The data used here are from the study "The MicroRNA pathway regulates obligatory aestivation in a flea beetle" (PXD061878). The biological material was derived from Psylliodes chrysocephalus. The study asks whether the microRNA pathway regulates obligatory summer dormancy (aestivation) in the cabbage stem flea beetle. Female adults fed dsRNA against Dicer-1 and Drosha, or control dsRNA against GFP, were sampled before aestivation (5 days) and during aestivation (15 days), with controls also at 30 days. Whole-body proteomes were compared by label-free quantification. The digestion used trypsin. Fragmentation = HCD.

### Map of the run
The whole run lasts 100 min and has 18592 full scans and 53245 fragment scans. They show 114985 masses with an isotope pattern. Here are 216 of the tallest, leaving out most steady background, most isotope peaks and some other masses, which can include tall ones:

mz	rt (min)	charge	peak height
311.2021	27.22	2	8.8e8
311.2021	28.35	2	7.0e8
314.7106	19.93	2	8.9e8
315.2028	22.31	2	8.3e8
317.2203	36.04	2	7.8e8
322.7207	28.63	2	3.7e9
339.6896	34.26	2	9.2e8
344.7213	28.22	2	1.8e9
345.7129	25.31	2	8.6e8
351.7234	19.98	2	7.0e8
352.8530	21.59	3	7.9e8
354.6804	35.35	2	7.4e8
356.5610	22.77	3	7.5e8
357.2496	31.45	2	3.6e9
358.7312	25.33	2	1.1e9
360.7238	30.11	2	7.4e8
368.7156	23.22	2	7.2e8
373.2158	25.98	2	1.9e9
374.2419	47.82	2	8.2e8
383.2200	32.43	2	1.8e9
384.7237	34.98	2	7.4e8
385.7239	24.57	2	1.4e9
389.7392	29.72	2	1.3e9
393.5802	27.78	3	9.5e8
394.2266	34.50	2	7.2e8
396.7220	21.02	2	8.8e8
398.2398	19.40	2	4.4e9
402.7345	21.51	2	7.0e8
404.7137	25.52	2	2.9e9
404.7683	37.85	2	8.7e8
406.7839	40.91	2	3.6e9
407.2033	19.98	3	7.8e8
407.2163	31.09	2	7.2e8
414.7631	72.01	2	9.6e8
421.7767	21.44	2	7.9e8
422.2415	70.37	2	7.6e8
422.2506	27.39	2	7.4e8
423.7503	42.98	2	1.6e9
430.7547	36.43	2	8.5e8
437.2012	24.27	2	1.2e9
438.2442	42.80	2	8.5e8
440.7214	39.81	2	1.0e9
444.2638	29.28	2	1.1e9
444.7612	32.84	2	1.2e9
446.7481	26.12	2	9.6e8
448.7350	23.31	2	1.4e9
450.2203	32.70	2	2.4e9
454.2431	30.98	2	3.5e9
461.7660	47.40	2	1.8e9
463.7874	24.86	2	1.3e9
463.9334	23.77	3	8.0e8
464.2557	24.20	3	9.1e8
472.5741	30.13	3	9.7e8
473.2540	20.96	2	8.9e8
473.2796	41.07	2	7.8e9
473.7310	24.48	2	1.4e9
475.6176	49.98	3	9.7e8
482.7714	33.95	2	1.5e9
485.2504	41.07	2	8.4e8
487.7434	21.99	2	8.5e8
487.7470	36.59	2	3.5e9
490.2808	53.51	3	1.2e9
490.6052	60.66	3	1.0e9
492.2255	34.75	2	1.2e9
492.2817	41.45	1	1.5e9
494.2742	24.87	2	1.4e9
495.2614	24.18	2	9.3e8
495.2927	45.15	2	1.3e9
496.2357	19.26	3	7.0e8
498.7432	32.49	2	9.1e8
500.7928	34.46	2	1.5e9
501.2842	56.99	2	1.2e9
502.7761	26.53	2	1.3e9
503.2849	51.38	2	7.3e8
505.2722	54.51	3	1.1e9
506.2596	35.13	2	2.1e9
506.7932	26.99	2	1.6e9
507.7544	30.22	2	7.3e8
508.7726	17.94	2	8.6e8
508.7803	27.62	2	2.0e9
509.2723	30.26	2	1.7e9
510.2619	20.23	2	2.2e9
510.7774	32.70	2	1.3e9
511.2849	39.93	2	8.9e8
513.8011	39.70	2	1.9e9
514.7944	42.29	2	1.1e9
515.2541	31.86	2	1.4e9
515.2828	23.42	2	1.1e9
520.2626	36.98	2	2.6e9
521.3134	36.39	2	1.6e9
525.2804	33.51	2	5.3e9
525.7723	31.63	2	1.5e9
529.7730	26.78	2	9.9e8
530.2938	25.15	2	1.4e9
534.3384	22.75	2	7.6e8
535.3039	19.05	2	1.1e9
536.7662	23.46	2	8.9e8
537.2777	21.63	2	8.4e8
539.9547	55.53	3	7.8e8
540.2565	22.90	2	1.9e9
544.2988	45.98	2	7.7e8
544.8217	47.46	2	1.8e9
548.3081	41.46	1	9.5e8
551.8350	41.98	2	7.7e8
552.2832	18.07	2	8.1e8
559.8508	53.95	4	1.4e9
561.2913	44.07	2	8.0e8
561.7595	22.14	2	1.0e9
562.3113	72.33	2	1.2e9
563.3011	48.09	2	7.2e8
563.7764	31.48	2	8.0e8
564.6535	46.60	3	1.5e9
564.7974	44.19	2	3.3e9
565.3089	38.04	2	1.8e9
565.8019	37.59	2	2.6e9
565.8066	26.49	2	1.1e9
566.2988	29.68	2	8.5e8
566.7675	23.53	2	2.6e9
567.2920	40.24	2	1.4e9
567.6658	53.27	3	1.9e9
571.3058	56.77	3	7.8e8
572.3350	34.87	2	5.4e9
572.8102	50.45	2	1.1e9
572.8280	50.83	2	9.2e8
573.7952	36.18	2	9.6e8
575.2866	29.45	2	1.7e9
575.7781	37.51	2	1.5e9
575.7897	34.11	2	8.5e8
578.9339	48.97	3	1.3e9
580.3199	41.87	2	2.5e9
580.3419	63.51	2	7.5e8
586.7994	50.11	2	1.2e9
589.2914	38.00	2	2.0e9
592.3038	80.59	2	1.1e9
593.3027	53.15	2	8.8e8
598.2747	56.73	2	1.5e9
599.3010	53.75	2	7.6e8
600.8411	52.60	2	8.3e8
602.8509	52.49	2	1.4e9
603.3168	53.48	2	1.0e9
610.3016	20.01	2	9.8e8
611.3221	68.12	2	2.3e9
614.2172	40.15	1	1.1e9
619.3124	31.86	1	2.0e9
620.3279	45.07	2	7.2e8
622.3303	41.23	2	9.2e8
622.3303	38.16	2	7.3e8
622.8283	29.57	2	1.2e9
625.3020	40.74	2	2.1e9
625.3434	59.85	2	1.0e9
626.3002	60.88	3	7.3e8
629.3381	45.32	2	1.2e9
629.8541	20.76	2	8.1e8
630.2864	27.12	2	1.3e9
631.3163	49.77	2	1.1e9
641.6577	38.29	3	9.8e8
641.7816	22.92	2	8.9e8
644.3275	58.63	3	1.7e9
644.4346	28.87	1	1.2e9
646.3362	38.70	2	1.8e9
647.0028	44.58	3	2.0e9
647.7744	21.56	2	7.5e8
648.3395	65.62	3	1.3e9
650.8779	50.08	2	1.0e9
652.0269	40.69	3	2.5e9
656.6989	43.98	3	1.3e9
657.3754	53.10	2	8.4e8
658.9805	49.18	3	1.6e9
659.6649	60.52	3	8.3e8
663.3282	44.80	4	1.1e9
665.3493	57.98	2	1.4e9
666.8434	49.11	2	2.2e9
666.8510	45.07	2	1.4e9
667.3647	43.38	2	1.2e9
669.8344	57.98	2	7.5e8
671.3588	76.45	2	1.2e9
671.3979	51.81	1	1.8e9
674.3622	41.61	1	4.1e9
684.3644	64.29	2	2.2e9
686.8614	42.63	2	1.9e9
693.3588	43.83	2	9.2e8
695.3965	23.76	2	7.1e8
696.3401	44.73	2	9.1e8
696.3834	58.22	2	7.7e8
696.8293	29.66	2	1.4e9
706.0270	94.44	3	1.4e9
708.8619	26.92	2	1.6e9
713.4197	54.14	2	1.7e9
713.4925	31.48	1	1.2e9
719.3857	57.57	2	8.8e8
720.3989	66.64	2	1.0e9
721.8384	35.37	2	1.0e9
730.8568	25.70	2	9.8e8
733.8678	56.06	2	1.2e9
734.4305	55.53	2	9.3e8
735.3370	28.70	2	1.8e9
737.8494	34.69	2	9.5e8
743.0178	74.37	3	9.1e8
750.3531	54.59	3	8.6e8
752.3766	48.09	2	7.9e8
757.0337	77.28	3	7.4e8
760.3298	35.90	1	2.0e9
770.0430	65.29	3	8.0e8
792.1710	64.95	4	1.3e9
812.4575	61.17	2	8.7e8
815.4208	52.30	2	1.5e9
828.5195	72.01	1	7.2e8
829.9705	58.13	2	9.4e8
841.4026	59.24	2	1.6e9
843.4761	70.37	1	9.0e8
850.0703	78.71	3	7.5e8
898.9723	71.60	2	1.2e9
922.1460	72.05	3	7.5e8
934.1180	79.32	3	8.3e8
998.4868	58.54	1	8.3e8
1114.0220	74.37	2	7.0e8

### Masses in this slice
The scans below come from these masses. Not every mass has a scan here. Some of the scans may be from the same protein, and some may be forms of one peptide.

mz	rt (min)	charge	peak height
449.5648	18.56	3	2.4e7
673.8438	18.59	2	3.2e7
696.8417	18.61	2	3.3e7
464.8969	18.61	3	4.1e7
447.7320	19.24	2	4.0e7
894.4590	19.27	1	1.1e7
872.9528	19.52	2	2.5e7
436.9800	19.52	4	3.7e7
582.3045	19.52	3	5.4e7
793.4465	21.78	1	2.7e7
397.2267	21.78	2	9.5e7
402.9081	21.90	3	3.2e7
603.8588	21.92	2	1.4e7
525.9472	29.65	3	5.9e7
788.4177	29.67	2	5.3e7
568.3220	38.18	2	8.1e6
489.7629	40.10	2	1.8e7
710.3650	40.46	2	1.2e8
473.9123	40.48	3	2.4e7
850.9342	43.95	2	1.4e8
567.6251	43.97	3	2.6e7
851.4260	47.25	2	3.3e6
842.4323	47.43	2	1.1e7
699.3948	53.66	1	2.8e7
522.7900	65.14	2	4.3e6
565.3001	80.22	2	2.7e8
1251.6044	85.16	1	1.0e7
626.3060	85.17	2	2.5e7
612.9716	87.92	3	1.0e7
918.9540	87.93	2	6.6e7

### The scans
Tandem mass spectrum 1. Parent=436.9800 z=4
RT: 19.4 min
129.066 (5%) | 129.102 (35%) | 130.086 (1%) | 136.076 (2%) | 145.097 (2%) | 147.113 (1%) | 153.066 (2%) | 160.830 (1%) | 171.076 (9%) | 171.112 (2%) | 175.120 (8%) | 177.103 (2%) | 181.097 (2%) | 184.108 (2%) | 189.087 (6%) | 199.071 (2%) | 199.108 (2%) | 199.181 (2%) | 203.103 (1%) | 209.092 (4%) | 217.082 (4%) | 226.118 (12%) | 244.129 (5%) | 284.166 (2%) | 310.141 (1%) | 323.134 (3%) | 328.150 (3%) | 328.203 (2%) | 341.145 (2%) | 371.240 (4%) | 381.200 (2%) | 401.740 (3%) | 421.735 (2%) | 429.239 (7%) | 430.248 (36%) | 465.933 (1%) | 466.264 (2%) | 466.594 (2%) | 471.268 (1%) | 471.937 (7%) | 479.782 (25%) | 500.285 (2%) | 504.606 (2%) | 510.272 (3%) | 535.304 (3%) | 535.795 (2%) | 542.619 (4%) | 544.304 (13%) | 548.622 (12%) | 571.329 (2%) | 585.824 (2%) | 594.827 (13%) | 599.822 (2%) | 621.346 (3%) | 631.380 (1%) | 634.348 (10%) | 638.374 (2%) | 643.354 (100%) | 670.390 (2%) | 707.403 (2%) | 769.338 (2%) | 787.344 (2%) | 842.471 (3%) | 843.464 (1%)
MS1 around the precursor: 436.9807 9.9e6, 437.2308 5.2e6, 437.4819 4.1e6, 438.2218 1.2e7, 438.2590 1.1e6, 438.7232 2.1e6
Suggested sequence: TDDKPTEVGFQRPVR [very high, 99%]
From: ATP synthase subunit b (PSYICH_LOCUS5346, A0A9P0CQM4)
Peak assignments:
| m/z | ion |
|---|---|
| 175.120 | y1 |
| 371.240 | y3 |
| 328.203 | y5 2+ |
| 401.740 | y6 2+ |
| 430.248 | y7 2+ |
| 479.782 | y8 2+ |
| 544.304 | y9 2+ |
| 594.827 | y10 2+ |
| 643.354 | y11 2+ |
| 429.239 | y11 3+ |
| 707.403 | y12 2+ |
| 471.937 | y12 3+ |
| 548.622 | y14 3+ |
| 217.082 | b2 |
| 787.344 | b7 |
| 638.374 | y5-NH3 |
| 842.471 | y7-NH3 |
| 421.735 | y7-NH3 2+ |
| 471.268 | y8-NH3 2+ |
| 535.304 | y9-H2O 2+ |
| 535.795 | y9-NH3 2+ |
| 585.824 | y10-H2O 2+ |
| 634.348 | y11-H2O 2+ |
| 199.071 | b2-H2O |
| 769.338 | b7-H2O |
| 189.087 | a2 |
| 171.112 | int PT-CO |
| 181.097 | int PT-H2O |
| 199.108 | int PT |
| 244.129 | int DK |
| 310.141 | int PTE-H2O |
| 328.150 | int PTE |

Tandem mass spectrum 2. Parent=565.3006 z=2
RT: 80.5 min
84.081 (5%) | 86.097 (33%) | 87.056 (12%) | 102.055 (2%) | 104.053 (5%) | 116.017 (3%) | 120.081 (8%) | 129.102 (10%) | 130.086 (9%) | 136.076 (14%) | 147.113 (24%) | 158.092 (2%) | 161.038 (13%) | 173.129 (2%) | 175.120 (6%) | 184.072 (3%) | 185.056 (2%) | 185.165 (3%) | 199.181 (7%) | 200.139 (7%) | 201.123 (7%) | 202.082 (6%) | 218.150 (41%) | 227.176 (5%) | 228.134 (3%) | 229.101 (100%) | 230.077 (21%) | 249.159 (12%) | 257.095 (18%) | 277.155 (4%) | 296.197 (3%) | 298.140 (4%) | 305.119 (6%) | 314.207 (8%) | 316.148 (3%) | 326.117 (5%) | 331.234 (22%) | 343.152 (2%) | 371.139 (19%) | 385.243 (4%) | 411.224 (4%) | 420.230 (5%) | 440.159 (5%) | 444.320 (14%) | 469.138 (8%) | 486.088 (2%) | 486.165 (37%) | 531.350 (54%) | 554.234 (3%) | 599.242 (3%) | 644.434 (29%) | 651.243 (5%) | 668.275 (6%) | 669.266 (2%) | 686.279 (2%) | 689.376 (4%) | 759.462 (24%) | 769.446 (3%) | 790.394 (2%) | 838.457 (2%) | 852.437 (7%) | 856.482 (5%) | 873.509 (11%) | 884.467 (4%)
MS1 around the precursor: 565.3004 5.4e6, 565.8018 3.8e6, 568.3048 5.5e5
Suggested sequence: C[+39.9949]INDLSLLAK [moderate, 75%]
From: ATP synthase subunit b (PSYICH_LOCUS5346, A0A9P0CQM4), if the peptide is right
Peak assignments:
| m/z | ion |
|---|---|
| 147.113 | y1 |
| 218.150 | y2 |
| 331.234 | y3 |
| 444.320 | y4 |
| 531.350 | y5 |
| 644.434 | y6 |
| 759.462 | y7 |
| 873.509 | y8 |
| 257.095 | b2 |
| 371.139 | b3 |
| 486.165 | b4 |
| 686.279 | b6 |
| 129.102 | y1-H2O |
| 130.086 | y1-NH3 |
| 200.139 | y2-H2O |
| 201.123 | y2-NH3 |
| 314.207 | y3-NH3 |
| 856.482 | y8-NH3 |
| 469.138 | b4-NH3 |
| 668.275 | b6-H2O |
| 116.017 | a1 |
| 229.101 | a2 |
| 199.181 | int LL-CO |
| 202.082 | int ND-CO |
| 227.176 | int LL |
| 228.134 | int IN |
| 230.077 | int ND |
| 298.140 | int DLS-H2O |
| 316.148 | int DLS |
| 385.243 | int SLLA |
| 84.081 | imm K-NH3 |
| 86.097 | imm L/I |
| 87.056 | imm N |

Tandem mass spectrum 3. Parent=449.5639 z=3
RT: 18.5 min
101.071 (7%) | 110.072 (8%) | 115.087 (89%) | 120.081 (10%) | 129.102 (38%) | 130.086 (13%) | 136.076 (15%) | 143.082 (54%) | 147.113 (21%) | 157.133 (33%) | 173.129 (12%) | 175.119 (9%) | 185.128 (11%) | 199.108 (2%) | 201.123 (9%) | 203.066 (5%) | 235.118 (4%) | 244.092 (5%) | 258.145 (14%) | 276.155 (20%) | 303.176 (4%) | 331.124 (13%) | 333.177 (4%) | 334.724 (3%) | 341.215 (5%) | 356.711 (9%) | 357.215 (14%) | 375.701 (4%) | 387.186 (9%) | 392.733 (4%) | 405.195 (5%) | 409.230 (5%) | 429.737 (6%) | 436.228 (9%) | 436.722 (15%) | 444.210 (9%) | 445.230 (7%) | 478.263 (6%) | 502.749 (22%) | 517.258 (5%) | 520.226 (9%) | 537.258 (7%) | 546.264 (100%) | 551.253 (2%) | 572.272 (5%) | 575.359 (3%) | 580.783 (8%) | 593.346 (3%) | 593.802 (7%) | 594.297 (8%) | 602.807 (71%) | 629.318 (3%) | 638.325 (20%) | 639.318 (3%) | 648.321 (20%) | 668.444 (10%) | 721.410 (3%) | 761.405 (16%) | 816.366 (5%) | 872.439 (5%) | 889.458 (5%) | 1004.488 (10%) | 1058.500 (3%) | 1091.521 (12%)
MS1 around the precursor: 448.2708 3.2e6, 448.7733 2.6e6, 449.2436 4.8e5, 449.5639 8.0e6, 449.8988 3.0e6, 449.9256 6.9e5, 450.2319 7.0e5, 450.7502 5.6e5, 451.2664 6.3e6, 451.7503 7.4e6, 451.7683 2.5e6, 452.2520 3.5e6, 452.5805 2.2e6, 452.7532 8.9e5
Suggested sequence: AALSDQIKDEEK [very high, 99%]
From: ATP synthase subunit b (PSYICH_LOCUS5346, A0A9P0CQM4)
Peak assignments:
| m/z | ion |
|---|---|
| 147.113 | y1 |
| 276.155 | y2 |
| 405.195 | y3 |
| 520.226 | y4 |
| 648.321 | y5 |
| 761.405 | y6 |
| 889.458 | y7 |
| 445.230 | y7 2+ |
| 1004.488 | y8 |
| 502.749 | y8 2+ |
| 1091.521 | y9 |
| 546.264 | y9 2+ |
| 602.807 | y10 2+ |
| 638.325 | y11 2+ |
| 143.082 | b2 |
| 129.102 | y1-H2O |
| 130.086 | y1-NH3 |
| 258.145 | y2-H2O |
| 387.186 | y3-H2O |
| 872.439 | y7-NH3 |
| 436.228 | y7-H2O 2+ |
| 436.722 | y7-NH3 2+ |
| 537.258 | y9-H2O 2+ |
| 593.802 | y10-H2O 2+ |
| 594.297 | y10-NH3 2+ |
| 629.318 | y11-H2O 2+ |
| 115.087 | a2 |
| 157.133 | int AL-CO |
| 173.129 | int LS-CO |
| 185.128 | int AL |
| 201.123 | int LS |
| 203.066 | int SD |
| 244.092 | int DQ |
| 331.124 | int SDQ |
| 357.215 | int IKD |
| 444.210 | int LSDQ |
| 101.071 | imm Q |

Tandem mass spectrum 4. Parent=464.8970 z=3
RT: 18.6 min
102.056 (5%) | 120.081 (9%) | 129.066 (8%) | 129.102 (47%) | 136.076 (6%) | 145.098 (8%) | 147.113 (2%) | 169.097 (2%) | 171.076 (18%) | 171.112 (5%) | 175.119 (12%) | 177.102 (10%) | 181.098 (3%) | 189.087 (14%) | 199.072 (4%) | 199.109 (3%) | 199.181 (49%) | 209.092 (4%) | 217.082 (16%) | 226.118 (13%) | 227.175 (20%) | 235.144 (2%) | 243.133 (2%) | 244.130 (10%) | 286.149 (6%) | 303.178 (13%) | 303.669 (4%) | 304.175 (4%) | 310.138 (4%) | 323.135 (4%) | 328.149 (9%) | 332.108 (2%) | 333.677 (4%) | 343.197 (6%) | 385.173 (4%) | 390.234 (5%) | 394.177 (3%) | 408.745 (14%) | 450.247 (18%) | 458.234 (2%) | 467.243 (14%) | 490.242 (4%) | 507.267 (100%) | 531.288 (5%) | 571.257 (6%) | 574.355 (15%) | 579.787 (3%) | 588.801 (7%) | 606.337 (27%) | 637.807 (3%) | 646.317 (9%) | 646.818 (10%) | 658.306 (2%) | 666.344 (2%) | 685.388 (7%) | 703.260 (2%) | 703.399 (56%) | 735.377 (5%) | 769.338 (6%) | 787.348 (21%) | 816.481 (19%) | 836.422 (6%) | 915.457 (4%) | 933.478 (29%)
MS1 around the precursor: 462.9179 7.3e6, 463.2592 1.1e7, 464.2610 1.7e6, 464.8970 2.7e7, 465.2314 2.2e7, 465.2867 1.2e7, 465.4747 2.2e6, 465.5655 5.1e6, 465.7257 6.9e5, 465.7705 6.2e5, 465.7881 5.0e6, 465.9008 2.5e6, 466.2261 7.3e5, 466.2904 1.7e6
Compared with scan 1, this peptide measures about 352.22 Da lighter. Shared peaks include scan 1's b2, b7 and y1. Shifted by that mass, divided by the ion's charge: that scan's y8 2+ to 303.669 (y5 2+ here), y11 2+ to 467.243 (y8 2+ here), y12 2+ to 531.288 (y9 2+ here).
Suggested sequence: TDDKPTEVGFQR [very high, 99%]
From: ATP synthase subunit b (PSYICH_LOCUS5346, A0A9P0CQM4)
Peak assignments:
| m/z | ion |
|---|---|
| 175.119 | y1 |
| 303.178 | y2 |
| 450.247 | y3 |
| 507.267 | y4 |
| 606.337 | y5 |
| 303.669 | y5 2+ |
| 735.377 | y6 |
| 836.422 | y7 |
| 933.478 | y8 |
| 467.243 | y8 2+ |
| 531.288 | y9 2+ |
| 588.801 | y10 2+ |
| 646.317 | y11 2+ |
| 217.082 | b2 |
| 332.108 | b3 |
| 658.306 | b6 |
| 787.348 | b7 |
| 394.177 | b7 2+ |
| 286.149 | y2-NH3 |
| 490.242 | y4-NH3 |
| 458.234 | y8-H2O 2+ |
| 637.807 | y11-NH3 2+ |
| 199.072 | b2-H2O |
| 769.338 | b7-H2O |
| 385.173 | b7-H2O 2+ |
| 189.087 | a2 |
| 171.112 | int PT-CO |
| 181.098 | int PT-H2O |
| 199.109 | int PT |
| 244.130 | int DK |
| 310.138 | int PTE-H2O |
| 328.149 | int PTE |
| 102.056 | imm E |
| 120.081 | imm F |
| 646.818 | y11 2+ iso1 |

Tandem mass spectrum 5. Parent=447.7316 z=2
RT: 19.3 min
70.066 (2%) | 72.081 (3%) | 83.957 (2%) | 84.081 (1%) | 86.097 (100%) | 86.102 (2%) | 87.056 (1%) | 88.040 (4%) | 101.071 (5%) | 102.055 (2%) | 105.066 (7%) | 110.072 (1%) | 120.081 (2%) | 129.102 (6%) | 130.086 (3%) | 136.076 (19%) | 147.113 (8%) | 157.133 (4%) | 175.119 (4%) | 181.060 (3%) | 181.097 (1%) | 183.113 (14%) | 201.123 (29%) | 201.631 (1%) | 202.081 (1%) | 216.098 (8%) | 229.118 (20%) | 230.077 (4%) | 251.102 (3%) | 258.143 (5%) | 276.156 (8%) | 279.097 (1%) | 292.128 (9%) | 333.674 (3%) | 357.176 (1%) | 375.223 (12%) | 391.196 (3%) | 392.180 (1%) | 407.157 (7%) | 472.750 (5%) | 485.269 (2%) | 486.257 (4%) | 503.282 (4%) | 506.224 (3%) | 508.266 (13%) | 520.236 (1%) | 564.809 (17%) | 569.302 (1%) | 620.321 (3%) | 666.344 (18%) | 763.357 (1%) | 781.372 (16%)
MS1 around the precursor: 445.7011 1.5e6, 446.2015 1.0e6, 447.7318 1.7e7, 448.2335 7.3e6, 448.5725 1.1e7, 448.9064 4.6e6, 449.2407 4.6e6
Suggested sequence: LDYQVEK [very high, 99%]
From: ATP synthase subunit b (PSYICH_LOCUS5346, A0A9P0CQM4)
Peak assignments:
| m/z | ion |
|---|---|
| 147.113 | y1 |
| 276.156 | y2 |
| 375.223 | y3 |
| 503.282 | y4 |
| 666.344 | y5 |
| 333.674 | y5 2+ |
| 781.372 | y6 |
| 229.118 | b2 |
| 392.180 | b3 |
| 520.236 | b4 |
| 129.102 | y1-H2O |
| 130.086 | y1-NH3 |
| 258.143 | y2-H2O |
| 485.269 | y4-H2O |
| 486.257 | y4-NH3 |
| 763.357 | y6-H2O |
| 201.123 | a2 |
| 251.102 | int DY-CO |
| 279.097 | int DY |
| 292.128 | int YQ |
| 357.176 | int QVE |
| 391.196 | int YQV |
| 407.157 | int DYQ |
| 506.224 | int DYQV |
| 72.081 | imm V |
| 84.081 | imm K-NH3 |
| 86.097 | imm L/I |
| 88.040 | imm D |
| 101.071 | imm Q |
| 102.055 | imm E |
| 136.076 | imm Y |

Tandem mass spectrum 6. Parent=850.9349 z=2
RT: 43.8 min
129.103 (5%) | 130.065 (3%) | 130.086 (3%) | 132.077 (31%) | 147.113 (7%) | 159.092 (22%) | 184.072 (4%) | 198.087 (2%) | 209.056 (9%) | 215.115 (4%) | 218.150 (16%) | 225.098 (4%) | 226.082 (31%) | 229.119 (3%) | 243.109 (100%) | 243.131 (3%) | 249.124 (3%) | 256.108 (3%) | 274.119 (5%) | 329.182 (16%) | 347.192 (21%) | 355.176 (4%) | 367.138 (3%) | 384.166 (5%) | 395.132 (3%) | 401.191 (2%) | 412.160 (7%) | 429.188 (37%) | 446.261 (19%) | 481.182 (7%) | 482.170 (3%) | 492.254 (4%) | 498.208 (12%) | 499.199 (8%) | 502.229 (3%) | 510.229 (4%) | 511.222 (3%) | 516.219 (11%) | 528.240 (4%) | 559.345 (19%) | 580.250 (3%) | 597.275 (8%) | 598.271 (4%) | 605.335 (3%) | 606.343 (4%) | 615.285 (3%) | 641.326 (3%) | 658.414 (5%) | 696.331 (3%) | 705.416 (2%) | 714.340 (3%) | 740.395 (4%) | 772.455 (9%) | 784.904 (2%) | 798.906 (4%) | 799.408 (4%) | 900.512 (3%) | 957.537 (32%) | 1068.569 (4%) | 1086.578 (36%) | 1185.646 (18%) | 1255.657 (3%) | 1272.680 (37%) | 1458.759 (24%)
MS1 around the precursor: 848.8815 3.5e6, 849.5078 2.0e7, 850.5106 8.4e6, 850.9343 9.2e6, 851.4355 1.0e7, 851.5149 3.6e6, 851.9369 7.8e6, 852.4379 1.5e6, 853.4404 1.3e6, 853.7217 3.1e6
Suggested sequence: NQWSVEGQNVLVEAK [very high, 99%]
From: ATP synthase subunit b (PSYICH_LOCUS5346, A0A9P0CQM4)
Peak assignments:
| m/z | ion |
|---|---|
| 147.113 | y1 |
| 218.150 | y2 |
| 347.192 | y3 |
| 446.261 | y4 |
| 559.345 | y5 |
| 658.414 | y6 |
| 772.455 | y7 |
| 900.512 | y8 |
| 957.537 | y9 |
| 1086.578 | y10 |
| 1185.646 | y11 |
| 1272.680 | y12 |
| 1458.759 | y13 |
| 243.109 | b2 |
| 429.188 | b3 |
| 516.219 | b4 |
| 615.285 | b5 |
| 129.103 | y1-H2O |
| 130.086 | y1-NH3 |
| 329.182 | y3-H2O |
| 1068.569 | y10-H2O |
| 1255.657 | y12-NH3 |
| 784.904 | y14-H2O 2+ |
| 225.098 | b2-H2O |
| 226.082 | b2-NH3 |
| 412.160 | b3-NH3 |
| 498.208 | b4-H2O |
| 597.275 | b5-H2O |
| 215.115 | a2 |
| 401.191 | a3 |
| 229.119 | int VE |
| 256.108 | int WS-H2O |
| 274.119 | int WS |
| 502.229 | int WSVE |
| 159.092 | imm W |

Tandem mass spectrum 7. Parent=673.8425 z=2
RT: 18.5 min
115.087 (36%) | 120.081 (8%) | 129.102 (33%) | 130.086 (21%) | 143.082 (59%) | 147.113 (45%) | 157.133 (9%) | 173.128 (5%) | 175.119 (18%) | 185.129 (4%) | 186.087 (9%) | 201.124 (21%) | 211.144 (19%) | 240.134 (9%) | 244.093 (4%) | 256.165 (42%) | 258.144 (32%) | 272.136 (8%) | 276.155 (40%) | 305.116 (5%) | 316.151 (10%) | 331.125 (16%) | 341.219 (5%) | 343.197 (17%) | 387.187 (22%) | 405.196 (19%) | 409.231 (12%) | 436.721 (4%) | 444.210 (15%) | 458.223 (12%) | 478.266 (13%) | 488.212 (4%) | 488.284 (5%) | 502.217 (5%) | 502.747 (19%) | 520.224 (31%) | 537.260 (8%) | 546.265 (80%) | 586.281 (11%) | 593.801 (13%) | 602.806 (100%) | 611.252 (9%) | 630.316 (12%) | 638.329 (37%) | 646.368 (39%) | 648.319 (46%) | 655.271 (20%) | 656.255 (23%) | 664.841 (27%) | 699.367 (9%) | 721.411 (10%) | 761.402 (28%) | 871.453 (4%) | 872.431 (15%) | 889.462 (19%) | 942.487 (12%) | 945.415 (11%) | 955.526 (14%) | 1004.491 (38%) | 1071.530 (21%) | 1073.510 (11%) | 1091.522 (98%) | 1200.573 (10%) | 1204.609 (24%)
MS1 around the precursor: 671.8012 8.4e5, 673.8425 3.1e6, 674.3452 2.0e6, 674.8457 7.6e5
The same neutral mass as scan 3, at another charge and at about the same time. Recurring here: scan 3's y6, y7, y8, y8 2+, y9, y9 2+, y10 2+ and y11 2+.
Suggested sequence: AALSDQIKDEEK [very high, 99%]
From: ATP synthase subunit b (PSYICH_LOCUS5346, A0A9P0CQM4)
Peak assignments:
| m/z | ion |
|---|---|
| 147.113 | y1 |
| 276.155 | y2 |
| 405.196 | y3 |
| 520.224 | y4 |
| 648.319 | y5 |
| 761.402 | y6 |
| 889.462 | y7 |
| 1004.491 | y8 |
| 502.747 | y8 2+ |
| 1091.522 | y9 |
| 546.265 | y9 2+ |
| 1204.609 | y10 |
| 602.806 | y10 2+ |
| 638.329 | y11 2+ |
| 143.082 | b2 |
| 256.165 | b3 |
| 343.197 | b4 |
| 458.223 | b5 |
| 586.281 | b6 |
| 699.367 | b7 |
| 942.487 | b9 |
| 1071.530 | b10 |
| 1200.573 | b11 |
| 129.102 | y1-H2O |
| 130.086 | y1-NH3 |
| 258.144 | y2-H2O |
| 387.187 | y3-H2O |
| 502.217 | y4-H2O |
| 871.453 | y7-H2O |
| 872.431 | y7-NH3 |
| 436.721 | y7-NH3 2+ |
| 1073.510 | y9-H2O |
| 537.260 | y9-H2O 2+ |
| 593.801 | y10-H2O 2+ |
| 115.087 | a2 |
| 664.841 | parent-H2O 2+ |
| 157.133 | int AL-CO |
| 173.128 | int LS-CO |
| 185.129 | int AL |
| 201.124 | int LS |
| 244.093 | int DQ |
| 316.151 | int LSD |
| 331.125 | int SDQ |
| 444.210 | int LSDQ |

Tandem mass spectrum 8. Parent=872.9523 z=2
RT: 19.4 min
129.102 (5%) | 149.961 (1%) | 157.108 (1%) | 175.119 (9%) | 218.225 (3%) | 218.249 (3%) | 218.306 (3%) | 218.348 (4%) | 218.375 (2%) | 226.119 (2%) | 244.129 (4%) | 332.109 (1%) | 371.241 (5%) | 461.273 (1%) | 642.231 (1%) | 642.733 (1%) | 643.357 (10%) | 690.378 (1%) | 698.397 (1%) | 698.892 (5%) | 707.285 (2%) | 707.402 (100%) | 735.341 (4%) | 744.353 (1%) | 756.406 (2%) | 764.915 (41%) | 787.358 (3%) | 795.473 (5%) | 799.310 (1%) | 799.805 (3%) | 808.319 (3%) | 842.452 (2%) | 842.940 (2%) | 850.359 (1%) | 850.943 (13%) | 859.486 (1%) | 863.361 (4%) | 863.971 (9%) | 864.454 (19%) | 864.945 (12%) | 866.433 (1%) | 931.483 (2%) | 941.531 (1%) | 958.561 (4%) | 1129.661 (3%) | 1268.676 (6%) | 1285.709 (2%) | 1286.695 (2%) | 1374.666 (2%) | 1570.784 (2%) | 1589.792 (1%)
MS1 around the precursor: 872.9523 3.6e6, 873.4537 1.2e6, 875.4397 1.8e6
Same neutral mass as scan 1, at another charge and at about the same time. Recurring here: that scan's b7, y1, y3, y11 2+ and y12 2+.
Suggested sequence: TDDKPTEVGFQRPVR [very high, 99%]
From: ATP synthase subunit b (PSYICH_LOCUS5346, A0A9P0CQM4)
Peak assignments:
| m/z | ion |
|---|---|
| 175.119 | y1 |
| 371.241 | y3 |
| 859.486 | y7 |
| 958.561 | y8 |
| 1285.709 | y11 |
| 643.357 | y11 2+ |
| 707.402 | y12 2+ |
| 764.915 | y13 2+ |
| 332.109 | b3 |
| 787.358 | b7 |
| 1374.666 | b12 |
| 1570.784 | b14 |
| 157.108 | y1-H2O |
| 842.452 | y7-NH3 |
| 941.531 | y8-NH3 |
| 1268.676 | y11-NH3 |
| 698.397 | y12-H2O 2+ |
| 698.892 | y12-NH3 2+ |
| 756.406 | y13-NH3 2+ |
| 244.129 | int DK |

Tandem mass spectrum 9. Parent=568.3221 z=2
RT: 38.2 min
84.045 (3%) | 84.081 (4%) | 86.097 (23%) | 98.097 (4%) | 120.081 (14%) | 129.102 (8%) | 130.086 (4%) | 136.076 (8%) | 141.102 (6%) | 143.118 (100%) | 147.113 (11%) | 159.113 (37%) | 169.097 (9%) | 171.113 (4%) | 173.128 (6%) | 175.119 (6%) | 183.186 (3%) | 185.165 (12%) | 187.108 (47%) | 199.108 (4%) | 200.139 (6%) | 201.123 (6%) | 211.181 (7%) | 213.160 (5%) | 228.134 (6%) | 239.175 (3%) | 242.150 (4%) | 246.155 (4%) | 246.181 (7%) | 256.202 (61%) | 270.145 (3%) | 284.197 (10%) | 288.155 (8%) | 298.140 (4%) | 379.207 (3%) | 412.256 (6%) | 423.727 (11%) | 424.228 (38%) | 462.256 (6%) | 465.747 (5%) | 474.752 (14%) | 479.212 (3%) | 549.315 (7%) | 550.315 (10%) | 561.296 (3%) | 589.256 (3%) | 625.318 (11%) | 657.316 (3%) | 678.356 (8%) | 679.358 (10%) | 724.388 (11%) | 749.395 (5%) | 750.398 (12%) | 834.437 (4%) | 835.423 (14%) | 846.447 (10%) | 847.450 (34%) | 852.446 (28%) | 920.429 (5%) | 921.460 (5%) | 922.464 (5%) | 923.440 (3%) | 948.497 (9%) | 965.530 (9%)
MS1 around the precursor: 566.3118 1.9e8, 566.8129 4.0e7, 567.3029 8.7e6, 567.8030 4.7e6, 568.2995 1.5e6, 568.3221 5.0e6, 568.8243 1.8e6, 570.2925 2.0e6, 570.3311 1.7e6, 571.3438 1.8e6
Suggested sequence: [+57.0215]-IIQVYSEVK [high, 85%]
From: ATP synthase subunit b (PSYICH_LOCUS5346, A0A9P0CQM4)
Peak assignments:
| m/z | ion |
|---|---|
| 147.113 | y1 |
| 246.181 | y2 |
| 462.256 | y4 |
| 625.318 | y5 |
| 724.388 | y6 |
| 852.446 | y7 |
| 965.530 | y8 |
| 171.113 | b1 |
| 284.197 | b2 |
| 412.256 | b3 |
| 129.102 | y1-H2O |
| 130.086 | y1-NH3 |
| 834.437 | y7-H2O |
| 835.423 | y7-NH3 |
| 948.497 | y8-NH3 |
| 474.752 | y8-NH3 2+ |
| 143.118 | a1 |
| 256.202 | a2 |
| 200.139 | int QV-CO |
| 228.134 | int QV |
| 242.150 | int IQ |
| 479.212 | int VYSE |
| 84.045 | imm E-H2O |
| 84.081 | imm K-NH3 |
| 86.097 | imm L/I |
| 136.076 | imm Y |

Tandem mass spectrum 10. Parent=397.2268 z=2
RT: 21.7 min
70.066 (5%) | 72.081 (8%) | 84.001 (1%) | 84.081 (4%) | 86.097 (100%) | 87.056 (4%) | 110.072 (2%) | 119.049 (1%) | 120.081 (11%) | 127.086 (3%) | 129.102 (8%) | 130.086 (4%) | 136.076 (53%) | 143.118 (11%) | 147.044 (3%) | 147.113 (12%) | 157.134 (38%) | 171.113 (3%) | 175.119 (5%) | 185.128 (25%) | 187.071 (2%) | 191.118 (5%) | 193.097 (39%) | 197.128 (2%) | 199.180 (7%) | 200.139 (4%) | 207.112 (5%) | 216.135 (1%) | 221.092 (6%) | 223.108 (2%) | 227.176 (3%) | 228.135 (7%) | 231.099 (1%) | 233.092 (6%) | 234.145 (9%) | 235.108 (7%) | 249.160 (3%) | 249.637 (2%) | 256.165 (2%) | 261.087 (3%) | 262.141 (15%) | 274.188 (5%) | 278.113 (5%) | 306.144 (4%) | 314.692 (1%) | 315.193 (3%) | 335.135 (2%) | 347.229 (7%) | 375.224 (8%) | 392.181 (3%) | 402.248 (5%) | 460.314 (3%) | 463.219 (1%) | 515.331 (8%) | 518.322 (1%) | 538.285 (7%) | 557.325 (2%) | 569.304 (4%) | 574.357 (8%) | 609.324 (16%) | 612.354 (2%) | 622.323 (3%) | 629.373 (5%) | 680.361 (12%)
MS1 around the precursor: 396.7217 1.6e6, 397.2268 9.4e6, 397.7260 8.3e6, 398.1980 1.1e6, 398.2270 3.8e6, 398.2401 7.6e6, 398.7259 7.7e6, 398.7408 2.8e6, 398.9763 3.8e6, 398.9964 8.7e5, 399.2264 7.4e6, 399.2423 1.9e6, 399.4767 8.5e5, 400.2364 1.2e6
Suggested sequence: LAAYLDK [very high, 99%]
From: ATP synthase subunit b (PSYICH_LOCUS5346, A0A9P0CQM4)
Peak assignments:
| m/z | ion |
|---|---|
| 147.113 | y1 |
| 262.141 | y2 |
| 375.224 | y3 |
| 538.285 | y4 |
| 609.324 | y5 |
| 680.361 | y6 |
| 185.128 | b2 |
| 256.165 | b3 |
| 129.102 | y1-H2O |
| 130.086 | y1-NH3 |
| 157.134 | a2 |
| 207.112 | int AY-CO |
| 235.108 | int AY |
| 306.144 | int AAY |
| 392.181 | int YLD |
| 463.219 | int AYLD |
| 84.081 | imm K-NH3 |
| 86.097 | imm L/I |
| 136.076 | imm Y |

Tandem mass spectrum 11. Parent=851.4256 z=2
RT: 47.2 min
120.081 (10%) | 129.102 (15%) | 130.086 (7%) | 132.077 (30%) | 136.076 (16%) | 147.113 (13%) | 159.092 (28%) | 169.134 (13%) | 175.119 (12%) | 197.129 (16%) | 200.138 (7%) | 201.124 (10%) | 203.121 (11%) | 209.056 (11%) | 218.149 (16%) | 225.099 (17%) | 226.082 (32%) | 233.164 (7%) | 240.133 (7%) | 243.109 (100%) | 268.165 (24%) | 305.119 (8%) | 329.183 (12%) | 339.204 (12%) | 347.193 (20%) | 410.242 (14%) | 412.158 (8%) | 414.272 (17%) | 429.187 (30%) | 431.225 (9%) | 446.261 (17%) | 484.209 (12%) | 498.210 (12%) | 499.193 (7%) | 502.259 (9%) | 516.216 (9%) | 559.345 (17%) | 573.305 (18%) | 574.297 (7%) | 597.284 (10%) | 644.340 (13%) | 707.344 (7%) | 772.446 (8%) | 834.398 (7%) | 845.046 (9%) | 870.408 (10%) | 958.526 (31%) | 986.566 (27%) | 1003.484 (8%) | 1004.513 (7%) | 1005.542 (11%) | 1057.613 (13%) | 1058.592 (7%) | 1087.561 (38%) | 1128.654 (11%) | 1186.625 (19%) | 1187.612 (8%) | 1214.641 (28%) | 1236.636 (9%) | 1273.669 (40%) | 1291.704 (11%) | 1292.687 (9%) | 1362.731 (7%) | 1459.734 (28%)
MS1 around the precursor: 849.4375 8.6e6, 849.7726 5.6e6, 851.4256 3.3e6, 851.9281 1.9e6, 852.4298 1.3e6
Against scan 6, this peptide measures about 0.98 Da heavier. The peaks in common include scan 6's b3, b4, y1, y2, y3, y4, y5 and y7. Shifted by that mass: that scan's y9 to 958.526, y10 to 1087.561, y11 to 1186.625, y12 to 1273.669, y13 to 1459.734.
Suggested sequence: NQWSVEGQ[+0.9840]NVLVEAK [moderate, 80%]; else NQWSVEGQN[+0.9840]VLVEAK [very low, 15%]
The site of the modification is ambiguous.
From: ATP synthase subunit b (PSYICH_LOCUS5346, A0A9P0CQM4)
Peak assignments (best match):
| m/z | ion |
|---|---|
| 147.113 | y1 |
| 218.149 | y2 |
| 347.193 | y3 |
| 446.261 | y4 |
| 559.345 | y5 |
| 772.446 | y7 |
| 958.526 | y9 |
| 1087.561 | y10 |
| 1186.625 | y11 |
| 1273.669 | y12 |
| 1459.734 | y13 |
| 243.109 | b2 |
| 429.187 | b3 |
| 516.216 | b4 |
| 129.102 | y1-H2O |
| 130.086 | y1-NH3 |
| 200.138 | y2-H2O |
| 201.124 | y2-NH3 |
| 329.183 | y3-H2O |
| 225.099 | b2-H2O |
| 226.082 | b2-NH3 |
| 412.158 | b3-NH3 |
| 498.210 | b4-H2O |
| 499.193 | b4-NH3 |
| 597.284 | b5-H2O |
| 159.092 | imm W |

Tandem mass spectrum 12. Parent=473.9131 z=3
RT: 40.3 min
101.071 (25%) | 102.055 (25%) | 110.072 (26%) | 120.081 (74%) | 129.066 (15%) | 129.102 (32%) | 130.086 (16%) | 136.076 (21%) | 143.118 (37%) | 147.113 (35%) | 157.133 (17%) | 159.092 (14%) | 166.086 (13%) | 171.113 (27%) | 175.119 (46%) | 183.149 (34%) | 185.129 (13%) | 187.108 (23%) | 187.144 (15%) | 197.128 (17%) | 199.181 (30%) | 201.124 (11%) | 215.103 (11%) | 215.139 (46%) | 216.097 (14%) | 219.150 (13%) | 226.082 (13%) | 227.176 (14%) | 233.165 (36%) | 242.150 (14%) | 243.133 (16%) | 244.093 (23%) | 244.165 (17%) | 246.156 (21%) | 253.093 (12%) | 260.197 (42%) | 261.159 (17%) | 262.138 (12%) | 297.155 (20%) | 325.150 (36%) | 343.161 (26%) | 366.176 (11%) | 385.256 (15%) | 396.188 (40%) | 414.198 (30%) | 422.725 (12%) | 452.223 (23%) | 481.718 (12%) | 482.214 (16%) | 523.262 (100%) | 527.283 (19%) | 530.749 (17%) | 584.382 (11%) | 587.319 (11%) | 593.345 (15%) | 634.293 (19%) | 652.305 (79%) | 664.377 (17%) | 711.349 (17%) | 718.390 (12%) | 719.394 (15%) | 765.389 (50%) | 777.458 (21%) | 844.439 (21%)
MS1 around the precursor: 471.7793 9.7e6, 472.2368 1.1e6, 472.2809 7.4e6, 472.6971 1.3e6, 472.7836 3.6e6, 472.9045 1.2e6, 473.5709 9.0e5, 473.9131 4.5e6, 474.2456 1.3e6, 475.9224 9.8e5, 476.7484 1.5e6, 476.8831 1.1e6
Suggested sequence: ENVALQLEANYR [very high, 99%]
From: ATP synthase subunit b (PSYICH_LOCUS5346, A0A9P0CQM4)
Peak assignments:
| m/z | ion |
|---|---|
| 175.119 | y1 |
| 452.223 | y3 |
| 523.262 | y4 |
| 652.305 | y5 |
| 765.389 | y6 |
| 244.093 | b2 |
| 343.161 | b3 |
| 414.198 | b4 |
| 527.283 | b5 |
| 634.293 | y5-H2O |
| 226.082 | b2-H2O |
| 325.150 | b3-H2O |
| 396.188 | b4-H2O |
| 102.055 | a1 |
| 216.097 | a2 |
| 101.071 | imm Q |
| 136.076 | imm Y |

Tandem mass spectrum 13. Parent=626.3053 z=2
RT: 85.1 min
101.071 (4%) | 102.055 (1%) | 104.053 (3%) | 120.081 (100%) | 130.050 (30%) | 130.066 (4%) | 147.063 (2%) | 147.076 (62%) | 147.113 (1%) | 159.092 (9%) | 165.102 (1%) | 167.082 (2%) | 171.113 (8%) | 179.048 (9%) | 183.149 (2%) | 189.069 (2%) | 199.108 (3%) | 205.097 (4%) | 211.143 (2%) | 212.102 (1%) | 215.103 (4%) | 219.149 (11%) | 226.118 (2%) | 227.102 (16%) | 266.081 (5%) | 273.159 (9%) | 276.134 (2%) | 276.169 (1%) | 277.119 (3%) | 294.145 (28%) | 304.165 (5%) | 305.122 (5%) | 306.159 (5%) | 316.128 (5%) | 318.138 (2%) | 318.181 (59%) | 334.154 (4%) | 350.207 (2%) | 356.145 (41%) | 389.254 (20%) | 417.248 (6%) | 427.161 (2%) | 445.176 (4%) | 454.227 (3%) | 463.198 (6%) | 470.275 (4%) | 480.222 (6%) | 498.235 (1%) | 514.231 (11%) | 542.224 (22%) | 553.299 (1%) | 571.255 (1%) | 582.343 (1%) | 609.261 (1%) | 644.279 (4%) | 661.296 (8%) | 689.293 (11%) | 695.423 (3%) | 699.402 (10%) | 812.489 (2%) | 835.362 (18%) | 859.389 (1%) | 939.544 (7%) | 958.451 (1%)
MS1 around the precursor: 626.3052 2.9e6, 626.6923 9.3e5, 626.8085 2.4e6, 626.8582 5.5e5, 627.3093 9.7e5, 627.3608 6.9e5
Suggested sequence: LGFVPEEWFQ [very high, 99%]
From: ATP synthase subunit b (PSYICH_LOCUS5346, A0A9P0CQM4)
Peak assignments:
| m/z | ion |
|---|---|
| 147.076 | y1 |
| 294.145 | y2 |
| 480.222 | y3 |
| 609.261 | y4 |
| 835.362 | y6 |
| 171.113 | b2 |
| 318.181 | b3 |
| 417.248 | b4 |
| 130.050 | y1-NH3 |
| 276.134 | y2-H2O |
| 277.119 | y2-NH3 |
| 463.198 | y3-NH3 |
| 389.254 | a4 |
| 199.108 | int PE-CO |
| 205.097 | int GF |
| 227.102 | int PE |
| 304.165 | int GFV |
| 306.159 | int WF-CO |
| 316.128 | int EW |
| 334.154 | int WF |
| 356.145 | int PEE |
| 542.224 | int PEEW |
| 689.293 | int PEEWF |
| 101.071 | imm Q |
| 102.055 | imm E |
| 120.081 | imm F |
| 159.092 | imm W |

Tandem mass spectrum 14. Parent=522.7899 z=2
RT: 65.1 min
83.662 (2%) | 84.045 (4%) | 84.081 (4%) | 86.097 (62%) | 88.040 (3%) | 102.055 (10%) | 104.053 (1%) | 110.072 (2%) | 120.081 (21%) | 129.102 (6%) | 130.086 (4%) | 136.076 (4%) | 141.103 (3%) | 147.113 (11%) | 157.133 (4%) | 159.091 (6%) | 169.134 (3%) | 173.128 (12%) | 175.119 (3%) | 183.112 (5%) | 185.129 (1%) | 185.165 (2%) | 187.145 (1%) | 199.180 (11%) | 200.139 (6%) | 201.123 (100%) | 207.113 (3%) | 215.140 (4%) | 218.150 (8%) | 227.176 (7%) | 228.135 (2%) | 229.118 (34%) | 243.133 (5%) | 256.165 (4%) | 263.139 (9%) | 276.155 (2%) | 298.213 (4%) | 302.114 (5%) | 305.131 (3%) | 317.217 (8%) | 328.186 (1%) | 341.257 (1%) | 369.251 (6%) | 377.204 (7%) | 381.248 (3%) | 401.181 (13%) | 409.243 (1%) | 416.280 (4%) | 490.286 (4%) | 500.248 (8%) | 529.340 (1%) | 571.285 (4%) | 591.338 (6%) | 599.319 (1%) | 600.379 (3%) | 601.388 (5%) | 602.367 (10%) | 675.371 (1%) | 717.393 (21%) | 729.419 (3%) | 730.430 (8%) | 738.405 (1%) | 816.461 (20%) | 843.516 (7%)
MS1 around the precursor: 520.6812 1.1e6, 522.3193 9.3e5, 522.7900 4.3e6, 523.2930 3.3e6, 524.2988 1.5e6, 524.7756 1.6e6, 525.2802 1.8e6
Suggested sequence: N[+0.9840]LVDWVVAK [very high, 98%]
From: ATP synthase subunit b (PSYICH_LOCUS5346, A0A9P0CQM4)
Peak assignments:
| m/z | ion |
|---|---|
| 147.113 | y1 |
| 218.150 | y2 |
| 317.217 | y3 |
| 602.367 | y5 |
| 717.393 | y6 |
| 816.461 | y7 |
| 229.118 | b2 |
| 328.186 | b3 |
| 129.102 | y1-H2O |
| 130.086 | y1-NH3 |
| 200.139 | y2-H2O |
| 88.040 | a1 |
| 201.123 | a2 |
| 302.114 | int DW |
| 401.181 | int VDW |
| 500.248 | int VDWV |
| 84.081 | imm K-NH3 |
| 86.097 | imm L/I |
| 159.091 | imm W |

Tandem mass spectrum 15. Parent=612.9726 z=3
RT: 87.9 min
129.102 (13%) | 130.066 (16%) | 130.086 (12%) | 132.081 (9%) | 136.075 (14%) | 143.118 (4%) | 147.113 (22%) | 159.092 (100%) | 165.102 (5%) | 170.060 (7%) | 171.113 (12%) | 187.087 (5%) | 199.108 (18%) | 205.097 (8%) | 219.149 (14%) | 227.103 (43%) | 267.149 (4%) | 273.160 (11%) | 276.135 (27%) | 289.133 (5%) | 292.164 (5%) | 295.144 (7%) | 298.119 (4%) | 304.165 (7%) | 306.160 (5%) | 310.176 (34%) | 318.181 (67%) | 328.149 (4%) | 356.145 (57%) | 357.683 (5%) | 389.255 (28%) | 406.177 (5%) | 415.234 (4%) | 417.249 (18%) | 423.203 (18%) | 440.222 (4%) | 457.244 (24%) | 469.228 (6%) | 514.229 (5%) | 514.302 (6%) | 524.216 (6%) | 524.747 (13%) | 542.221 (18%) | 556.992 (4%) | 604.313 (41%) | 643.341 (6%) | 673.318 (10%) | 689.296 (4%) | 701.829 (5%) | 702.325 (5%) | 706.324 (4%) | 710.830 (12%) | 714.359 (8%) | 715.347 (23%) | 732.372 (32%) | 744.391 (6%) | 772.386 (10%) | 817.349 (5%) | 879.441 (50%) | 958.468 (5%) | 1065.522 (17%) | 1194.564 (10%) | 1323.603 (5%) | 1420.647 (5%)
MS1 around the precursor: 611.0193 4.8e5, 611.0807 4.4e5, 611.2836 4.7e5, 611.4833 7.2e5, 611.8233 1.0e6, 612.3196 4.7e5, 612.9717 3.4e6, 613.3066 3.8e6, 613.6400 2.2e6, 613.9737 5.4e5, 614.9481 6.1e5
Relative to scan 13, the neutral mass is about 585.30 Da heavier. Shared peaks include scan 13's b2, b3 and b4. Moved by the same mass: scan 13's y1 to 732.372 (y5 here), y2 to 879.441 (y6 here), y3 to 1065.522 (y7 here), y4 to 1194.564 (y8 here), y6 to 1420.647 (y10 here).
Suggested sequence: LGFVPEEWFQFFYK [very high, 99%]
From: ATP synthase subunit b (PSYICH_LOCUS5346, A0A9P0CQM4)
Peak assignments:
| m/z | ion |
|---|---|
| 147.113 | y1 |
| 310.176 | y2 |
| 457.244 | y3 |
| 604.313 | y4 |
| 732.372 | y5 |
| 879.441 | y6 |
| 440.222 | y6 2+ |
| 1065.522 | y7 |
| 1194.564 | y8 |
| 1323.603 | y9 |
| 1420.647 | y10 |
| 710.830 | y10 2+ |
| 171.113 | b2 |
| 318.181 | b3 |
| 417.249 | b4 |
| 514.302 | b5 |
| 643.341 | b6 |
| 772.386 | b7 |
| 958.468 | b8 |
| 129.102 | y1-H2O |
| 130.086 | y1-NH3 |
| 292.164 | y2-H2O |
| 715.347 | y5-NH3 |
| 524.747 | y7-NH3 2+ |
| 701.829 | y10-H2O 2+ |
| 702.325 | y10-NH3 2+ |
| 143.118 | a2 |
| 389.255 | a4 |
| 744.391 | a7 |
| 199.108 | int PE-CO |
| 205.097 | int GF |
| 227.103 | int PE |
| 267.149 | int FF-CO |
| 276.135 | int FQ |
| 295.144 | int FF |
| 304.165 | int GFV |
| 356.145 | int PEE |
| 423.203 | int FQF |
| 542.221 | int PEEW |
| 689.296 | int PEEWF |
| 817.349 | int PEEWFQ |
| 136.075 | imm Y |
| 159.092 | imm W |

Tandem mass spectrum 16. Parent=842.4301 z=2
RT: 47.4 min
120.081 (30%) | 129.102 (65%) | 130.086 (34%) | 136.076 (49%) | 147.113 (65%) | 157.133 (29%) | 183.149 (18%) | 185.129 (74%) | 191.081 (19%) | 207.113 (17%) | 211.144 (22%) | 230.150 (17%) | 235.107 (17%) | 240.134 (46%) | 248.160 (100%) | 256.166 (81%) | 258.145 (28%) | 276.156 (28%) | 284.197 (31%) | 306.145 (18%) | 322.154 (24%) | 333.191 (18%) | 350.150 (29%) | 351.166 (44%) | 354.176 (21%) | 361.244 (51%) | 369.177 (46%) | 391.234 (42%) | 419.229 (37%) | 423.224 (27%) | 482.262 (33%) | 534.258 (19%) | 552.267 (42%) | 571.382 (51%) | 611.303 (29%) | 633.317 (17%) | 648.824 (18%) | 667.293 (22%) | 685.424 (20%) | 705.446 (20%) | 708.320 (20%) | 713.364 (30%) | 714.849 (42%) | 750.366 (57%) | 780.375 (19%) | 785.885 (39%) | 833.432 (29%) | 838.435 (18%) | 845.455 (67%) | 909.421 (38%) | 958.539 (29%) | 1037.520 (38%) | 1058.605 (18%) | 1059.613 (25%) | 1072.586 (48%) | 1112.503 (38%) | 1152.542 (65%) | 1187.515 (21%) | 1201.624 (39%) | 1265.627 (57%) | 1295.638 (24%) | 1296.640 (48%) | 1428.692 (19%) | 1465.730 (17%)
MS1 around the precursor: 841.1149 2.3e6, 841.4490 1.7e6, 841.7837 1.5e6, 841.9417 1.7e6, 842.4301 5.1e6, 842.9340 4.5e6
Relative to scan 10, this peptide measures about 890.41 Da heavier. Recurring here: that scan's b2, b3 and y1. Shifted by that mass: that scan's y2 to 1152.542 (y9 here), y3 to 1265.627 (y10 here), y4 to 1428.692 (y11 here).
Suggested sequence: LAAYLDKEIDEFEK [very high, 99%]
From: ATP synthase subunit b (PSYICH_LOCUS5346, A0A9P0CQM4)
Peak assignments:
| m/z | ion |
|---|---|
| 147.113 | y1 |
| 276.156 | y2 |
| 423.224 | y3 |
| 552.267 | y4 |
| 667.293 | y5 |
| 780.375 | y6 |
| 909.421 | y7 |
| 1037.520 | y8 |
| 1152.542 | y9 |
| 1265.627 | y10 |
| 633.317 | y10 2+ |
| 1428.692 | y11 |
| 714.849 | y11 2+ |
| 750.366 | y12 2+ |
| 785.885 | y13 2+ |
| 185.129 | b2 |
| 256.166 | b3 |
| 419.229 | b4 |
| 129.102 | y1-H2O |
| 130.086 | y1-NH3 |
| 258.145 | y2-H2O |
| 534.258 | y4-H2O |
| 157.133 | a2 |
| 391.234 | a4 |
| 207.113 | int AY-CO |
| 235.107 | int AY |
| 306.145 | int AAY |
| 120.081 | imm F |
| 136.076 | imm Y |

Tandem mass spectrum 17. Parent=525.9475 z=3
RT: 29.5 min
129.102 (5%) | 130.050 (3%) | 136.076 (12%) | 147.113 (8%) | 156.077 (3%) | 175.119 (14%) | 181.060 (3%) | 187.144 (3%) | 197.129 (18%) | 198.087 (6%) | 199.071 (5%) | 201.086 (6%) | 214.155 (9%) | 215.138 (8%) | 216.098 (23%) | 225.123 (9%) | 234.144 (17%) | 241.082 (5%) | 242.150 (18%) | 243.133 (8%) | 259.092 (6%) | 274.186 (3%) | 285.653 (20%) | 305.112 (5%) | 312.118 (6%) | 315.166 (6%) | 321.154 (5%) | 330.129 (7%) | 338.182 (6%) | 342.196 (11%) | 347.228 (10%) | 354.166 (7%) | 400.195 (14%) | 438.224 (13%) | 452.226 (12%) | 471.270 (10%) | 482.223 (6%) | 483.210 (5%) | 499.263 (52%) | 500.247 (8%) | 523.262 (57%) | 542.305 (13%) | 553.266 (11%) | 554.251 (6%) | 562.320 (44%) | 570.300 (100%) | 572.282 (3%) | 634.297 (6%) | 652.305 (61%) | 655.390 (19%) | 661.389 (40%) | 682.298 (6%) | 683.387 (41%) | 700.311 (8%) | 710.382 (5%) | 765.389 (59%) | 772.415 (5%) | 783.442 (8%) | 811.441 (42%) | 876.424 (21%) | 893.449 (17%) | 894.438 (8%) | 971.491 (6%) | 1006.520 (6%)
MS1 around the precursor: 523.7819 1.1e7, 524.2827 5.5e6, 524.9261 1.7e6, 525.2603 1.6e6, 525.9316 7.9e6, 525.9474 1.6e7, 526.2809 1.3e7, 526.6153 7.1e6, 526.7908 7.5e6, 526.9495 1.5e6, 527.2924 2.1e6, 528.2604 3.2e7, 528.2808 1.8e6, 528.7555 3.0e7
Compared with scan 12, this peptide measures about 156.10 Da heavier. Shared peaks include that scan's y1, y3, y4, y5 and y6. Moved by the same mass: that scan's b2 to 400.195 (b3 here), b3 to 499.263 (b4 here), b4 to 570.300 (b5 here), b5 to 683.387 (b6 here).
Suggested sequence: RENVALQLEANYR [very high, 99%]
From: ATP synthase subunit b (PSYICH_LOCUS5346, A0A9P0CQM4)
Peak assignments:
| m/z | ion |
|---|---|
| 175.119 | y1 |
| 338.182 | y2 |
| 452.226 | y3 |
| 523.262 | y4 |
| 652.305 | y5 |
| 765.389 | y6 |
| 893.449 | y7 |
| 400.195 | b3 |
| 499.263 | b4 |
| 570.300 | b5 |
| 285.653 | b5 2+ |
| 683.387 | b6 |
| 342.196 | b6 2+ |
| 811.441 | b7 |
| 321.154 | y2-NH3 |
| 634.297 | y5-H2O |
| 876.424 | y7-NH3 |
| 438.224 | y7-H2O 2+ |
| 553.266 | b5-NH3 |
| 471.270 | a4 |
| 542.305 | a5 |
| 655.390 | a6 |
| 783.442 | a7 |
| 201.086 | int EA |
| 215.138 | int LE-CO |
| 225.123 | int LE-H2O |
| 243.133 | int LE |
| 136.076 | imm Y |
Likely also present: QLEEAESQVSQLSK (3+), giving y1 147.113, y2 234.144, b2 242.150, y3 347.228, y5 562.320, y6 661.389, b6 700.311

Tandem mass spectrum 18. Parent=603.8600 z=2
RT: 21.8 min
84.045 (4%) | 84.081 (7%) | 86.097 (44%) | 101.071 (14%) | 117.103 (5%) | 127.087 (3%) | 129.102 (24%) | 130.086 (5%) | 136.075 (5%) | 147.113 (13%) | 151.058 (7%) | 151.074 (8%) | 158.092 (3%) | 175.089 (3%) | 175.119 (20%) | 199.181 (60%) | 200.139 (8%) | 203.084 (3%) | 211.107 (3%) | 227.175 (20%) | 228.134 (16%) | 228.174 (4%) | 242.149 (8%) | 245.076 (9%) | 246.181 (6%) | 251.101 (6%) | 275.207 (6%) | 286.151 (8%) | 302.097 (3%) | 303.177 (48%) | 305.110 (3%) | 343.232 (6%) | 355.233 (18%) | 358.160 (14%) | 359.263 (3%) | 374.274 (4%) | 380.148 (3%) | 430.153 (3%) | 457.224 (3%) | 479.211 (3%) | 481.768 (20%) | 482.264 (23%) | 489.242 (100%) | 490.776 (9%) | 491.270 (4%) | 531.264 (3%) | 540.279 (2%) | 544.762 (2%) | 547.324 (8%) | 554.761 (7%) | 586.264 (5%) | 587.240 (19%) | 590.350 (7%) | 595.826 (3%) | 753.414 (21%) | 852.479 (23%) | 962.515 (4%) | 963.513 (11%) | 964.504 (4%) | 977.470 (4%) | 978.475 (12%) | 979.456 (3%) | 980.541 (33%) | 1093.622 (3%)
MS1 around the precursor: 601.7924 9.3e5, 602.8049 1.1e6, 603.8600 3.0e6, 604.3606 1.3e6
Suggested sequence: IIQVYSEVKK [very high, 99%]
From: ATP synthase subunit b (PSYICH_LOCUS5346, A0A9P0CQM4)
Peak assignments:
| m/z | ion |
|---|---|
| 147.113 | y1 |
| 275.207 | y2 |
| 374.274 | y3 |
| 590.350 | y5 |
| 753.414 | y6 |
| 852.479 | y7 |
| 980.541 | y8 |
| 490.776 | y8 2+ |
| 1093.622 | y9 |
| 227.175 | b2 |
| 355.233 | b3 |
| 129.102 | y1-H2O |
| 130.086 | y1-NH3 |
| 963.513 | y8-NH3 |
| 481.768 | y8-H2O 2+ |
| 482.264 | y8-NH3 2+ |
| 199.181 | a2 |
| 200.139 | int QV-CO |
| 228.134 | int QV |
| 242.149 | int IQ |
| 251.101 | int YS |
| 380.148 | int YSE |
| 479.211 | int VYSE |
| 84.045 | imm E-H2O |
| 84.081 | imm K-NH3 |
| 86.097 | imm L/I |
| 101.071 | imm Q |
| 136.075 | imm Y |

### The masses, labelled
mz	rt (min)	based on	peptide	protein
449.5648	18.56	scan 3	AALSDQIKDEEK	ATP synthase subunit b (A0A9P0CQM4)
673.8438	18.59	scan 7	AALSDQIKDEEK	ATP synthase subunit b (A0A9P0CQM4)
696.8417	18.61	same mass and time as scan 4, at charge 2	TDDKPTEVGFQR	ATP synthase subunit b (A0A9P0CQM4)
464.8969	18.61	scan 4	TDDKPTEVGFQR	ATP synthase subunit b (A0A9P0CQM4)
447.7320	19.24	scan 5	LDYQVEK	ATP synthase subunit b (A0A9P0CQM4)
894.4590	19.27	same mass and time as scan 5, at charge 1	LDYQVEK	ATP synthase subunit b (A0A9P0CQM4)
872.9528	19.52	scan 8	TDDKPTEVGFQRPVR	ATP synthase subunit b (A0A9P0CQM4)
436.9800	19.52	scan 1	TDDKPTEVGFQRPVR	ATP synthase subunit b (A0A9P0CQM4)
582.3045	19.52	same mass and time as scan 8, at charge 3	TDDKPTEVGFQRPVR	ATP synthase subunit b (A0A9P0CQM4)
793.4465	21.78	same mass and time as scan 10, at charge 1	LAAYLDK	ATP synthase subunit b (A0A9P0CQM4)
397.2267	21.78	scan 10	LAAYLDK	ATP synthase subunit b (A0A9P0CQM4)
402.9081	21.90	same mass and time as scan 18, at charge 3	IIQVYSEVKK	ATP synthase subunit b (A0A9P0CQM4)
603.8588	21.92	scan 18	IIQVYSEVKK	ATP synthase subunit b (A0A9P0CQM4)
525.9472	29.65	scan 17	RENVALQLEANYR	ATP synthase subunit b (A0A9P0CQM4)
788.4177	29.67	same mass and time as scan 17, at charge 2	RENVALQLEANYR	ATP synthase subunit b (A0A9P0CQM4)
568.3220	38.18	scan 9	[+57.0215]-IIQVYSEVK	ATP synthase subunit b (A0A9P0CQM4)
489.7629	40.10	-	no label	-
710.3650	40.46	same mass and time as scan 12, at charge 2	ENVALQLEANYR	ATP synthase subunit b (A0A9P0CQM4)
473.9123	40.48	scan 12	ENVALQLEANYR	ATP synthase subunit b (A0A9P0CQM4)
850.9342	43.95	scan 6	NQWSVEGQNVLVEAK	ATP synthase subunit b (A0A9P0CQM4)
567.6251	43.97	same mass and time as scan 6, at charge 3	NQWSVEGQNVLVEAK	ATP synthase subunit b (A0A9P0CQM4)
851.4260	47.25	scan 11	NQWSVEGQ[+0.9840]NVLVEAK (site uncertain)	ATP synthase subunit b (A0A9P0CQM4)
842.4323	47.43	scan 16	LAAYLDKEIDEFEK	ATP synthase subunit b (A0A9P0CQM4)
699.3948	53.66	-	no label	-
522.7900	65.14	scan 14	N[+0.9840]LVDWVVAK	ATP synthase subunit b (A0A9P0CQM4)
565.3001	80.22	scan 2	C[+39.9949]INDLSLLAK (uncertain)	ATP synthase subunit b (A0A9P0CQM4), if the peptide is right
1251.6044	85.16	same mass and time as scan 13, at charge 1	LGFVPEEWFQ	ATP synthase subunit b (A0A9P0CQM4)
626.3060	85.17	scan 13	LGFVPEEWFQ	ATP synthase subunit b (A0A9P0CQM4)
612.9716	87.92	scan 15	LGFVPEEWFQFFYK	ATP synthase subunit b (A0A9P0CQM4)
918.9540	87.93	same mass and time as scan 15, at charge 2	LGFVPEEWFQFFYK	ATP synthase subunit b (A0A9P0CQM4)

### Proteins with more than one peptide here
- Scans 1, 3, 4, 5, 6, 7, 8, 9, 10, 11, 12, 13, 14, 15, 16, 17 and 18: 14 peptides of ATP synthase subunit b (PSYICH_LOCUS5346, A0A9P0CQM4). These scans cover residues 36-50, 58-71, 122-135, 146-185, 188-197, 199-205 and 216-224 of its 251 residues. Scan 2 may belong here too.